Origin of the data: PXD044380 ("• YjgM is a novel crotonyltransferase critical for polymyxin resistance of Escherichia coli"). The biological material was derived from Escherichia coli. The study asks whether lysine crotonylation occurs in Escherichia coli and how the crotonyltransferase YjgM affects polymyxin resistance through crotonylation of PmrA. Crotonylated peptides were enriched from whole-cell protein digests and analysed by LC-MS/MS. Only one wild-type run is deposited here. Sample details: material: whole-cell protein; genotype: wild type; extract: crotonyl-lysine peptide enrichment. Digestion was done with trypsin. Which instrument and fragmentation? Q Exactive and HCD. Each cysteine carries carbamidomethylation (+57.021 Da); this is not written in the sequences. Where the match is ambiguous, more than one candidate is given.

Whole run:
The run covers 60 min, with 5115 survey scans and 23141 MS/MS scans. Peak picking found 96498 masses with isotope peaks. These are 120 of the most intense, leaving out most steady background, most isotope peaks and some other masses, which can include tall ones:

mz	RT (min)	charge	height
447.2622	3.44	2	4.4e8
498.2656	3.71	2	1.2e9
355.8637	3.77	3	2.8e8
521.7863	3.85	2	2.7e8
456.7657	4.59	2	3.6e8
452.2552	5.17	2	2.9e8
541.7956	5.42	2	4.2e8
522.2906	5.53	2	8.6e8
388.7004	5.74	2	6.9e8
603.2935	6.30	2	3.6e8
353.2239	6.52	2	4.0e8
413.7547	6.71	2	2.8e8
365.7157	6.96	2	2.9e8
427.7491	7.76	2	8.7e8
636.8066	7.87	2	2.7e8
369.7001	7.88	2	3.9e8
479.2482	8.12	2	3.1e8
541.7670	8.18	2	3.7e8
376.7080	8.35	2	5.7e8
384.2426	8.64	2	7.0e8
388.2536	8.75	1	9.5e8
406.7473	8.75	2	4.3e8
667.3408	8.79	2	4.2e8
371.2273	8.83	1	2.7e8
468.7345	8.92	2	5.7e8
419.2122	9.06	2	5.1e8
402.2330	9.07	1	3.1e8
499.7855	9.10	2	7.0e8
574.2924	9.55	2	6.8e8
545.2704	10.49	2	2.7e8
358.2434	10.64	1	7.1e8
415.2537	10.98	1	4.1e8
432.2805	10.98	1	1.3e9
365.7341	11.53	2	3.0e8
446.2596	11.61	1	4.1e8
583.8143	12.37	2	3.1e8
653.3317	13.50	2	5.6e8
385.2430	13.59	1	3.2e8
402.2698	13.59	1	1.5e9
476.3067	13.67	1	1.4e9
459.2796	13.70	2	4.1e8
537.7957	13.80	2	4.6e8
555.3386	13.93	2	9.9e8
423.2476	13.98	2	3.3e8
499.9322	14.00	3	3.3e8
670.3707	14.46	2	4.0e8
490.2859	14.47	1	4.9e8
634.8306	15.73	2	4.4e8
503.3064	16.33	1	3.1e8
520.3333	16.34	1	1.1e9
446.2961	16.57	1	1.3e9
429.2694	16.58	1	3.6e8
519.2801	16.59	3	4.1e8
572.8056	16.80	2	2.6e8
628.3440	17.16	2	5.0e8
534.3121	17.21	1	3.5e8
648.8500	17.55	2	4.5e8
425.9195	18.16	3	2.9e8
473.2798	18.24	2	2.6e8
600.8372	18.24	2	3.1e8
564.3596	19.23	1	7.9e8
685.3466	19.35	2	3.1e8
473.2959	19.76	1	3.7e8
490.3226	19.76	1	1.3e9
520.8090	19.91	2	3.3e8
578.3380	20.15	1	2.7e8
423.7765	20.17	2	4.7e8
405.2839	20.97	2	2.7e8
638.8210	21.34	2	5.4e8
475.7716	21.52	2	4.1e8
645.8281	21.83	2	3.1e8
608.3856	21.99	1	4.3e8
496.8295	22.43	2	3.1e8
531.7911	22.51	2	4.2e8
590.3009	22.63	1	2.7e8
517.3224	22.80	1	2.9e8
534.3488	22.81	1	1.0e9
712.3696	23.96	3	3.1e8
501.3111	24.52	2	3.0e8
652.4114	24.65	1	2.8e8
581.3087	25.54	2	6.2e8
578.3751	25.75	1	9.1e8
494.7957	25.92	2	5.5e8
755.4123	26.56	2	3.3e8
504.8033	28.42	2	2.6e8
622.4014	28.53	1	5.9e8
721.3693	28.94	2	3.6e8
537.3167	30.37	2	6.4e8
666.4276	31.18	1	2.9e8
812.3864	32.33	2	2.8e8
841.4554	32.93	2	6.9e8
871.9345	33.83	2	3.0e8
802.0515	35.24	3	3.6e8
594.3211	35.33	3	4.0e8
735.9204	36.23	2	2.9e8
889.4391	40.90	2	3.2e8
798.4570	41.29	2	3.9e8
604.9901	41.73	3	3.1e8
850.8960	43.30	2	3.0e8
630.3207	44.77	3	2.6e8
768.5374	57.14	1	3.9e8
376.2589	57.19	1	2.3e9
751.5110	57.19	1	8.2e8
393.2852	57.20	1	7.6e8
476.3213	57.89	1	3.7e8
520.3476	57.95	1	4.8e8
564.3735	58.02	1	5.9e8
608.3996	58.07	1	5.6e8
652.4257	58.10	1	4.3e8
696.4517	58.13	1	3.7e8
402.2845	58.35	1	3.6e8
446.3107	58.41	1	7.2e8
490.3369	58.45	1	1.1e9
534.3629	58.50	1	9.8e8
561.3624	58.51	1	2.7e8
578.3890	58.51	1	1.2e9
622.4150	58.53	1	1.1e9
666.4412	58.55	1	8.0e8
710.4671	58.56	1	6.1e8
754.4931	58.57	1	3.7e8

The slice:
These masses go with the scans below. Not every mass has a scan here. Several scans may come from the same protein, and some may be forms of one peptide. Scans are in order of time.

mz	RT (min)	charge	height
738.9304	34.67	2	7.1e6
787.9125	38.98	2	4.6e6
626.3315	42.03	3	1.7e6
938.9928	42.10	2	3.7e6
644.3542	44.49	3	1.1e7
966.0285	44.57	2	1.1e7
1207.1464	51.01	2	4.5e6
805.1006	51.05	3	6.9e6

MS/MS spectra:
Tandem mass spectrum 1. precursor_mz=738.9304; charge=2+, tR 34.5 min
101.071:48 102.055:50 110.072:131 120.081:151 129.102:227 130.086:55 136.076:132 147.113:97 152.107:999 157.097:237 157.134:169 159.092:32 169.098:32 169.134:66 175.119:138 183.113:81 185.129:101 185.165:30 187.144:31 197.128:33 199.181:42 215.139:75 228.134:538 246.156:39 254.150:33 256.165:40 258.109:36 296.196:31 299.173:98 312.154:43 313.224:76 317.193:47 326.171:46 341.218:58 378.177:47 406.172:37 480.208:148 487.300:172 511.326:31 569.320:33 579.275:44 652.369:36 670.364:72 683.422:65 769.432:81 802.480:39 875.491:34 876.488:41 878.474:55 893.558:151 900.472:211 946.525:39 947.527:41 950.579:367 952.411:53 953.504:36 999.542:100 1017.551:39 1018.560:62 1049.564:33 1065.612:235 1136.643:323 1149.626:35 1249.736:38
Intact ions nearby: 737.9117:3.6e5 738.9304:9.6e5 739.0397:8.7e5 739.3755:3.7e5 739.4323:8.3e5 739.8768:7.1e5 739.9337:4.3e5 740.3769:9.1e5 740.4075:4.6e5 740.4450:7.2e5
Ion assignments: 175.12 (y1+), 246.16 (y2+), 317.19 (y3+), 487.30 (y5+), 683.42 (y6+), 893.56 (y8+), 950.58 (y9+), 1065.61 (y10+), 1136.64 (y11+), 1249.74 (y12+), 157.10 (b2+), 228.13 (b3+), 341.22 (b4+), 652.37 (y13-NH3++), 129.10 (a2+), 313.22 (a4+), 256.17 (int AIA)
Putative IDs:
1. GVAIADGPLK[Crotonyl]GLAAR (confidence 90%)
From: Thiol peroxidase (tpx, P0A864)

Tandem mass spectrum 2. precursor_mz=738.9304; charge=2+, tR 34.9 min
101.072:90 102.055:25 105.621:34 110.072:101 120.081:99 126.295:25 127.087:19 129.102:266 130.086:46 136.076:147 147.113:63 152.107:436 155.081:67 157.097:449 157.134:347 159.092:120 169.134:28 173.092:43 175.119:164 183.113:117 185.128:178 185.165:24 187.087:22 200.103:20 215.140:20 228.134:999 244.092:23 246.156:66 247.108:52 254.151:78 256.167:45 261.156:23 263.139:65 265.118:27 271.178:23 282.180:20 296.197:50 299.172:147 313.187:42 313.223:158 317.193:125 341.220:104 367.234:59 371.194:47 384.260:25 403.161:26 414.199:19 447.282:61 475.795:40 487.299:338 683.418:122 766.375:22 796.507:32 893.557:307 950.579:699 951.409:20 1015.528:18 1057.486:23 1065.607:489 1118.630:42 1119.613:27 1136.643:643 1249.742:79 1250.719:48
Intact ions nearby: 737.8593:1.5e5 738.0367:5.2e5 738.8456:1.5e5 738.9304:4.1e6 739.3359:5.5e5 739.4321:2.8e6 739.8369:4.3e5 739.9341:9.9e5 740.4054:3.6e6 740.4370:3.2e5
Same precursor as scan 1 and at about the same time. Recurring here: that scan's y2+, y3+, y5+, y6+, y8+, y9+, y10+ and y11+.
Ion assignments: 175.12 (y1+), 246.16 (y2+), 317.19 (y3+), 487.30 (y5+), 683.42 (y6+), 796.51 (y7+), 893.56 (y8+), 447.28 (y8++), 950.58 (y9+), 475.80 (y9++), 1065.61 (y10+), 1136.64 (y11+), 157.10 (b2+), 228.13 (b3+), 341.22 (b4+), 1118.63 (y11-H2O+), 1119.61 (y11-NH3+), 129.10 (a2+), 313.22 (a4+), 127.09 (int GP-CO), 155.08 (int GP), 157.13 (int AI-CO), 185.13 (int AI), 244.09 (int ADG), 254.15 (int K[Crotonyl]G), 256.17 (int AIA), 313.19 (int GLAA), 367.23 (int LK[Crotonyl]G), 371.19 (int AIAD)
Putative IDs:
1. GVAIADGPLK[Crotonyl]GLAAR (confidence 90%)
From: Thiol peroxidase (tpx, P0A864)

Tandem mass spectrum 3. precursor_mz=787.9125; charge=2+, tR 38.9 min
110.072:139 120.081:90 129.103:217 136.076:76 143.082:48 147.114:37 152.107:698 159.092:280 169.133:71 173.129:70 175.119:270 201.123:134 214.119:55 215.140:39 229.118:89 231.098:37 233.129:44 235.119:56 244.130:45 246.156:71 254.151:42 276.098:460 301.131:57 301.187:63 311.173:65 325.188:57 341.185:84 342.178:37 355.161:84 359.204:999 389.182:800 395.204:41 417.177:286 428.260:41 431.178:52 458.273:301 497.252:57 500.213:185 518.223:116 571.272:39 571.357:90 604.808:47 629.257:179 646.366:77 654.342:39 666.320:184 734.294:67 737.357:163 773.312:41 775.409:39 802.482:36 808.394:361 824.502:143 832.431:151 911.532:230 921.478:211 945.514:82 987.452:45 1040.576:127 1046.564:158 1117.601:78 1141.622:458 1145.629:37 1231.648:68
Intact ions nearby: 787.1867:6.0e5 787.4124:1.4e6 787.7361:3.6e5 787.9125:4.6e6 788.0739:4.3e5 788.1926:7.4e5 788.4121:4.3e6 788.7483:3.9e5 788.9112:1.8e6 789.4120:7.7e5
Ion assignments: no ion series assigned
Putative IDs: not identified

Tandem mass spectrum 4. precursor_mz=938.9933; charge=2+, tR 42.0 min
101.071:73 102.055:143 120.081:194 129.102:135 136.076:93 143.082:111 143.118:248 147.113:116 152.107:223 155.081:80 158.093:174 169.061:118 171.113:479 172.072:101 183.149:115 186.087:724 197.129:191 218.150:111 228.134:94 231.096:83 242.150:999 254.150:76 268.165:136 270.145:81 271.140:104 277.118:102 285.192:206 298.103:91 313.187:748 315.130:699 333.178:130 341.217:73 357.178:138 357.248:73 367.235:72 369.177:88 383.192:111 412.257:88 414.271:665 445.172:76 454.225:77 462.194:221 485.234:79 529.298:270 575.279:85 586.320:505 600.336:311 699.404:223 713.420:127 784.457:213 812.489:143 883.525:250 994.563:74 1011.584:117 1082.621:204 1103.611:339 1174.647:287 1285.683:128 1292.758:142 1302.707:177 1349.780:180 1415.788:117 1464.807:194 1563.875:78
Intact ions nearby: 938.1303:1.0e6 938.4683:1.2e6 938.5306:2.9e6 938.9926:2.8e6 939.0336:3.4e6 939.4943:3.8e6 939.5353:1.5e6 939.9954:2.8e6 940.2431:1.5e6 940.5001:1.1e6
Ion assignments: 147.11 (y1+), 357.25 (y3+), 414.27 (y4+), 529.30 (y5+), 600.34 (y6+), 713.42 (y7+), 784.46 (y8+), 883.53 (y9+), 1103.61 (y11+), 1174.65 (y12+), 1302.71 (y13+), 1415.79 (y14+), 186.09 (b2+), 315.13 (b3+), 462.19 (b4+), 575.28 (b5+), 129.10 (y1-H2O+), 1285.68 (y13-NH3+), 169.06 (b2-NH3+), 298.10 (b3-NH3+), 445.17 (b4-NH3+), 158.09 (a2+), 143.12 (int VA-CO), 155.08 (int GP), 171.11 (int VA), 228.13 (int GVA), 242.15 (int LQ), 268.17 (int GPL), 277.12 (int EF), 313.19 (int LQA), 341.22 (int GVAI), 357.18 (int IADG), 383.19 (int DGPL), 101.07 (immonium Q), 102.06 (immonium E), 120.08 (immonium F), 136.08 (immonium Y)
Putative IDs:
1. NAEFLQAYGVAIADGPLK (confidence 99%)
From: Thiol peroxidase (tpx, P0A864)

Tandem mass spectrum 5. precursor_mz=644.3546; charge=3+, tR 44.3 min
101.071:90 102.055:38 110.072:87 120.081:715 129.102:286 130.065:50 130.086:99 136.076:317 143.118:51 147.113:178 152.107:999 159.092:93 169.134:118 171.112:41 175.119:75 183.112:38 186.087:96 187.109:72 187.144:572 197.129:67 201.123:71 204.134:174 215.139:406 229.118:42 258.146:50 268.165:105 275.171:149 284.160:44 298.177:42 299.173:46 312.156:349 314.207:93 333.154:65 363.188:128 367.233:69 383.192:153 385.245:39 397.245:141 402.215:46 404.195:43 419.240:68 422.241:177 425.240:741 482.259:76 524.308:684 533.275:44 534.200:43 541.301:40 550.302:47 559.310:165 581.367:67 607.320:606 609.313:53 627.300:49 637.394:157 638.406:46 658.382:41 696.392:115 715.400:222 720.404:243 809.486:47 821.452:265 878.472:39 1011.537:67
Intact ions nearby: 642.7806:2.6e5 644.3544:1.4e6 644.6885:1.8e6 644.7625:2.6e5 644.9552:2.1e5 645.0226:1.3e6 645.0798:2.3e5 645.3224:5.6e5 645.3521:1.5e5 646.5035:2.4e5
Ion assignments: 147.11 (y1+), 204.13 (y2+), 275.17 (y3+), 422.24 (y4+), 550.30 (y5+), 607.32 (y6+), 720.40 (y7+), 821.45 (y8+), 215.14 (b2+), 314.21 (b3+), 385.25 (b4+), 581.37 (b5+), 696.39 (b6+), 1011.54 (b9+), 129.10 (y1-H2O+), 130.09 (y1-NH3+), 187.11 (y2-NH3+), 258.15 (y3-NH3+), 533.28 (y5-NH3+), 197.13 (b2-H2O+), 367.23 (b4-H2O+), 187.14 (a2+), 143.12 (int VA-CO), 171.11 (int VA), 183.11 (int LS-H2O), 186.09 (int GQ), 201.12 (int LS), 229.12 (int DL), 268.17 (int AK[Crotonyl]), 284.16 (int K[Crotonyl]D-CO), 299.17 (int LGQ), 312.16 (int K[Crotonyl]D), 333.15 (int GQF), 383.19 (int AK[Crotonyl]D), 404.20 (int GQFA), 425.24 (int K[Crotonyl]DL), 482.26 (int VAK[Crotonyl]D), 101.07 (immonium Q), 120.08 (immonium F)
Putative IDs:
1. TLVAK[Crotonyl]DLSDVTLGQFAGK (confidence 90%)
From: Thiol peroxidase (tpx, P0A864)

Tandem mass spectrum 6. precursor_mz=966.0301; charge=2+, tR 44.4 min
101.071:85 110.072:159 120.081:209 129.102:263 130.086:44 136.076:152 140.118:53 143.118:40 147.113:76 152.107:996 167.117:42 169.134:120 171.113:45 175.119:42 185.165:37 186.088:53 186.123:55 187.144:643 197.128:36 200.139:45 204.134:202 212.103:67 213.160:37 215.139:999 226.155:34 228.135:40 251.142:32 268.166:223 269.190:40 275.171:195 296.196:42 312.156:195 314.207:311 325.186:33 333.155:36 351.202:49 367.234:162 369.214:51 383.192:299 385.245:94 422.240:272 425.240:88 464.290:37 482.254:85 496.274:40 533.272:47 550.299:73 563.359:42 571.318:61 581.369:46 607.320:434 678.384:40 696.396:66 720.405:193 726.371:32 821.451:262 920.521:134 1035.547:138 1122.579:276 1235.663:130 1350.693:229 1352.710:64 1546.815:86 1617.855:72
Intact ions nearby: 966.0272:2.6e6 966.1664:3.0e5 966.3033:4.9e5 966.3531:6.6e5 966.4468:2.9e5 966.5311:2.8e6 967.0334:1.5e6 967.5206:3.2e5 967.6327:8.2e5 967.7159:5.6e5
The same neutral mass as scan 5, at another charge and at about the same time. The peaks in common include that scan's y1+, y2+, y3+, y4+, y5+, y6+, y7+ and y8+.
Ion assignments: 147.11 (y1+), 204.13 (y2+), 275.17 (y3+), 422.24 (y4+), 550.30 (y5+), 607.32 (y6+), 720.41 (y7+), 821.45 (y8+), 920.52 (y9+), 1035.55 (y10+), 1122.58 (y11+), 1235.66 (y12+), 1350.69 (y13+), 1546.82 (y14+), 1617.86 (y15+), 215.14 (b2+), 314.21 (b3+), 385.25 (b4+), 581.37 (b5+), 696.40 (b6+), 129.10 (y1-H2O+), 130.09 (y1-NH3+), 186.12 (y2-H2O+), 533.27 (y5-NH3+), 197.13 (b2-H2O+), 296.20 (b3-H2O+), 367.23 (b4-H2O+), 563.36 (b5-H2O+), 678.38 (b6-H2O+), 187.14 (a2+), 143.12 (int VA-CO), 171.11 (int VA), 185.17 (int LV-CO), 186.09 (int GQ), 213.16 (int LV), 268.17 (int AK[Crotonyl]), 312.16 (int K[Crotonyl]D), 333.16 (int GQF), 383.19 (int AK[Crotonyl]D), 425.24 (int K[Crotonyl]DL), 496.27 (int AK[Crotonyl]DL), 101.07 (immonium Q), 120.08 (immonium F)
Putative IDs:
1. TLVAK[Crotonyl]DLSDVTLGQFAGK (confidence 90%)
From: Thiol peroxidase (tpx, P0A864)

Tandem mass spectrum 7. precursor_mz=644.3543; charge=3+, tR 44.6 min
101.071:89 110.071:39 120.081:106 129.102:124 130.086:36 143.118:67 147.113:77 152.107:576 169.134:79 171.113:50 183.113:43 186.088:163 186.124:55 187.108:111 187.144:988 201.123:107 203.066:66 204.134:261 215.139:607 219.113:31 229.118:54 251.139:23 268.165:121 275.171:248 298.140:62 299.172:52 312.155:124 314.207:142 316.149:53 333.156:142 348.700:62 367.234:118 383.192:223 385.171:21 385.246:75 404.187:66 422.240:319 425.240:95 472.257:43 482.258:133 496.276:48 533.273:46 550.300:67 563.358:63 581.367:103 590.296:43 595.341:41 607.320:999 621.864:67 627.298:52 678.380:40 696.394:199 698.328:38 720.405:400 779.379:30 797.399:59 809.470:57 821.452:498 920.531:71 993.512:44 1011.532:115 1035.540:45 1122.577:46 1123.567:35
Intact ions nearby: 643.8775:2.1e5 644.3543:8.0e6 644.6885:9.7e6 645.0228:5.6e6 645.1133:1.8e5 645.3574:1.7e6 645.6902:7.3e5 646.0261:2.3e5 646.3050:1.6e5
Same precursor as scan 5 and at about the same time. The peaks in common include that scan's y1+, y2+, y3+, y4+, y5+, y6+, y7+ and y8+.
Ion assignments: 147.11 (y1+), 204.13 (y2+), 275.17 (y3+), 422.24 (y4+), 550.30 (y5+), 607.32 (y6+), 720.41 (y7+), 821.45 (y8+), 1035.54 (y10+), 1122.58 (y11+), 215.14 (b2+), 314.21 (b3+), 385.25 (b4+), 581.37 (b5+), 696.39 (b6+), 348.70 (b6++), 809.47 (b7+), 1011.53 (b9+), 129.10 (y1-H2O+), 130.09 (y1-NH3+), 186.12 (y2-H2O+), 187.11 (y2-NH3+), 533.27 (y5-NH3+), 590.30 (y6-NH3+), 367.23 (b4-H2O+), 563.36 (b5-H2O+), 678.38 (b6-H2O+), 187.14 (a2+), 143.12 (int VA-CO), 171.11 (int VA), 183.11 (int LS-H2O), 186.09 (int GQ), 201.12 (int LS), 203.07 (int SD), 219.11 (int FA), 229.12 (int DL), 268.17 (int AK[Crotonyl]), 298.14 (int DLS-H2O), 299.17 (int LGQ), 312.16 (int K[Crotonyl]D), 316.15 (int DLS), 333.16 (int GQF), 383.19 (int AK[Crotonyl]D), 425.24 (int K[Crotonyl]DL), 482.26 (int VAK[Crotonyl]D), 496.28 (int AK[Crotonyl]DL), 101.07 (immonium Q), 120.08 (immonium F)
Putative IDs:
1. TLVAK[Crotonyl]DLSDVTLGQFAGK (confidence 90%)
From: Thiol peroxidase (tpx, P0A864)

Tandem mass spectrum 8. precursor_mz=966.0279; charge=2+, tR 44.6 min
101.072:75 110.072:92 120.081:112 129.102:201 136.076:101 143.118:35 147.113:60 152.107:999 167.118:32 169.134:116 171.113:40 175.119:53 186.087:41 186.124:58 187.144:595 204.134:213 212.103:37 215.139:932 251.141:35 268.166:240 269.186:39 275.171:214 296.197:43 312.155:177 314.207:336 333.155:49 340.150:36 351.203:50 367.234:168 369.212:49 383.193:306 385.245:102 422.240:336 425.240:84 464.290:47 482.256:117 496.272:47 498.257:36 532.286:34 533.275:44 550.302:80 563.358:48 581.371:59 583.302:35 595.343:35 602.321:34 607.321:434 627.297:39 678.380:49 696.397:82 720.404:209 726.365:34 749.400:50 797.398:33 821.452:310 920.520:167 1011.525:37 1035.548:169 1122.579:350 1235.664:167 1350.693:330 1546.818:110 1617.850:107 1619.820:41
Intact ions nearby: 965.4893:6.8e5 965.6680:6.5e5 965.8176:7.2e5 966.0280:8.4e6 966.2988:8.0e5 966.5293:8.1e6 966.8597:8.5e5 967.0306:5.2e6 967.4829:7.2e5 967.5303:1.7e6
Same neutral mass as scan 7, at another charge and at about the same time. The peaks in common include scan 7's y3+, y4+, y5+, y6+, y7+, y8+, y10+ and y11+.
Ion assignments: 147.11 (y1+), 204.13 (y2+), 275.17 (y3+), 422.24 (y4+), 550.30 (y5+), 607.32 (y6+), 720.40 (y7+), 821.45 (y8+), 920.52 (y9+), 1035.55 (y10+), 1122.58 (y11+), 1235.66 (y12+), 1350.69 (y13+), 1546.82 (y14+), 1617.85 (y15+), 215.14 (b2+), 314.21 (b3+), 385.25 (b4+), 581.37 (b5+), 696.40 (b6+), 129.10 (y1-H2O+), 186.12 (y2-H2O+), 533.28 (y5-NH3+), 296.20 (b3-H2O+), 367.23 (b4-H2O+), 563.36 (b5-H2O+), 678.38 (b6-H2O+), 187.14 (a2+), 143.12 (int VA-CO), 171.11 (int VA), 186.09 (int GQ), 268.17 (int AK[Crotonyl]), 312.16 (int K[Crotonyl]D), 333.16 (int GQF), 383.19 (int AK[Crotonyl]D), 425.24 (int K[Crotonyl]DL), 101.07 (immonium Q), 120.08 (immonium F)
Putative IDs:
1. TLVAK[Crotonyl]DLSDVTLGQFAGK (confidence 90%)
From: Thiol peroxidase (tpx, P0A864)

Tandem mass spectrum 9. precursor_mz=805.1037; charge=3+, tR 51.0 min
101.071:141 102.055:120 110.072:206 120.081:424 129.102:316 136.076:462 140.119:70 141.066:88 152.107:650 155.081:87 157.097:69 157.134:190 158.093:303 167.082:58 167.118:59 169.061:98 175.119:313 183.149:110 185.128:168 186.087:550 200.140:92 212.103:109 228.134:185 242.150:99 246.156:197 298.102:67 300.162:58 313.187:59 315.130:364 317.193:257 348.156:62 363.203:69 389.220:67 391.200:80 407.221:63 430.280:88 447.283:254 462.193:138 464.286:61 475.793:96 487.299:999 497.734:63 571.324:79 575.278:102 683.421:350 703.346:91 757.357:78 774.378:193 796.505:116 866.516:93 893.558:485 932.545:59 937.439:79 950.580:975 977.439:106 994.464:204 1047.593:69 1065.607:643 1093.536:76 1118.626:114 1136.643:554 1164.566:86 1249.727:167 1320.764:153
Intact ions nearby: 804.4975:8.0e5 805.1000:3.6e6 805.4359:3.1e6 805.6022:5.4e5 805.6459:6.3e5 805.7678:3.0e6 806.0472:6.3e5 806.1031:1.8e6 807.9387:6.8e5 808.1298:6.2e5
Against scan 1, this peptide measures about 936.44 Da heavier. The peaks in common include scan 1's y3+, y5+, y6+, y8+, y9+, y10+, y11+ and y12+. Shifted by that mass: that scan's b2+ to 1093.54 (b10+ here), b3+ to 1164.57 (b11+ here).
Ion assignments: 175.12 (y1+), 246.16 (y2+), 317.19 (y3+), 430.28 (y4+), 487.30 (y5+), 683.42 (y6+), 796.51 (y7+), 893.56 (y8+), 447.28 (y8++), 950.58 (y9+), 475.79 (y9++), 1065.61 (y10+), 1136.64 (y11+), 1249.73 (y12+), 1320.76 (y13+), 186.09 (b2+), 315.13 (b3+), 575.28 (b5+), 703.35 (b6+), 774.38 (b7+), 937.44 (b8+), 994.46 (b9+), 1093.54 (b10+), 1164.57 (b11+), 1047.59 (y10-H2O+), 1118.63 (y11-H2O+), 169.06 (b2-NH3+), 298.10 (b3-NH3+), 757.36 (b7-NH3+), 977.44 (b9-NH3+), 158.09 (a2+), 129.10 (int GV-CO), 155.08 (int GP), 157.10 (int GV), 157.13 (int AI-CO), 185.13 (int AI), 228.13 (int GVA), 242.15 (int LQ), 313.19 (int LQA), 348.16 (int AEF), 389.22 (int FLQ), 391.20 (int AYGV), 464.29 (int GPLK[Crotonyl]), 101.07 (immonium Q), 102.06 (immonium E), 120.08 (immonium F), 136.08 (immonium Y)
Putative IDs:
1. NAEFLQAYGVAIADGPLK[Crotonyl]GLAAR (confidence 99%)
From: Thiol peroxidase (tpx, P0A864)

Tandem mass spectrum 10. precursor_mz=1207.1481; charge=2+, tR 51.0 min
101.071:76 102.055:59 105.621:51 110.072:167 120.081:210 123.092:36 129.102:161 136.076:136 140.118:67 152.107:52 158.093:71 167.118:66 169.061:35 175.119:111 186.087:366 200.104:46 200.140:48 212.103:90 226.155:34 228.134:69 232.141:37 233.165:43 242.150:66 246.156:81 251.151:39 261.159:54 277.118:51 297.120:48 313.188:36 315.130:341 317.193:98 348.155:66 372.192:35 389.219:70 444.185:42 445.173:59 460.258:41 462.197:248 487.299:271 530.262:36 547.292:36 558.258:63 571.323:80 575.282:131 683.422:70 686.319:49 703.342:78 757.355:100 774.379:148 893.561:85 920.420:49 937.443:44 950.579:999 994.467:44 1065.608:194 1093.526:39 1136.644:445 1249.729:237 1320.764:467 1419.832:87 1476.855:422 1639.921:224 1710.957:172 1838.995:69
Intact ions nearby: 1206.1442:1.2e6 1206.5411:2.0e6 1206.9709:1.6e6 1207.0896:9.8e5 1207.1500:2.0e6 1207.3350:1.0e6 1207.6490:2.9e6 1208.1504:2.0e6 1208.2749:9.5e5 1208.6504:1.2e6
Same neutral mass as scan 9, at another charge and at about the same time. Recurring here: that scan's y5+, y6+, y8+, y9+, y10+, y11+, y12+ and y13+.
Ion assignments: 175.12 (y1+), 246.16 (y2+), 317.19 (y3+), 487.30 (y5+), 683.42 (y6+), 893.56 (y8+), 950.58 (y9+), 1065.61 (y10+), 1136.64 (y11+), 1249.73 (y12+), 1320.76 (y13+), 1419.83 (y14+), 1476.86 (y15+), 1639.92 (y16+), 1710.96 (y17+), 186.09 (b2+), 315.13 (b3+), 462.20 (b4+), 575.28 (b5+), 703.34 (b6+), 774.38 (b7+), 937.44 (b8+), 994.47 (b9+), 1093.53 (b10+), 169.06 (b2-NH3+), 297.12 (b3-H2O+), 444.19 (b4-H2O+), 445.17 (b4-NH3+), 558.26 (b5-NH3+), 686.32 (b6-NH3+), 757.36 (b7-NH3+), 920.42 (b8-NH3+), 158.09 (a2+), 547.29 (a5+), 200.10 (int QA), 228.13 (int GVA), 233.17 (int FL-CO), 242.15 (int LQ), 261.16 (int FL), 277.12 (int EF), 313.19 (int LQA), 348.16 (int AEF), 389.22 (int FLQ), 460.26 (int FLQA), 101.07 (immonium Q), 102.06 (immonium E), 120.08 (immonium F), 136.08 (immonium Y)
Putative IDs:
1. NAEFLQAYGVAIADGPLK[Crotonyl]GLAAR (confidence 99%)
From: Thiol peroxidase (tpx, P0A864)

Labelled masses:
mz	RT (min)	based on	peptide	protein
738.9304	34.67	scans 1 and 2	GVAIADGPLK[Crotonyl]GLAAR	tpx
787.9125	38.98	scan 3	unknown	-
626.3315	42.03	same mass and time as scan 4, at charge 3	NAEFLQAYGVAIADGPLK	tpx
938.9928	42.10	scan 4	NAEFLQAYGVAIADGPLK	tpx
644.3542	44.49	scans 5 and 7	TLVAK[Crotonyl]DLSDVTLGQFAGK	tpx
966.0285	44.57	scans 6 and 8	TLVAK[Crotonyl]DLSDVTLGQFAGK	tpx
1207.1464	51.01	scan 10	NAEFLQAYGVAIADGPLK[Crotonyl]GLAAR	tpx
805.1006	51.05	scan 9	NAEFLQAYGVAIADGPLK[Crotonyl]GLAAR	tpx

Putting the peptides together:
- Scans 1, 2, 4, 5, 6, 7, 8, 9 and 10: 4 peptides of Thiol peroxidase (tpx, P0A864). These scans cover residues 29-46 and 111-133 of its 168 residues.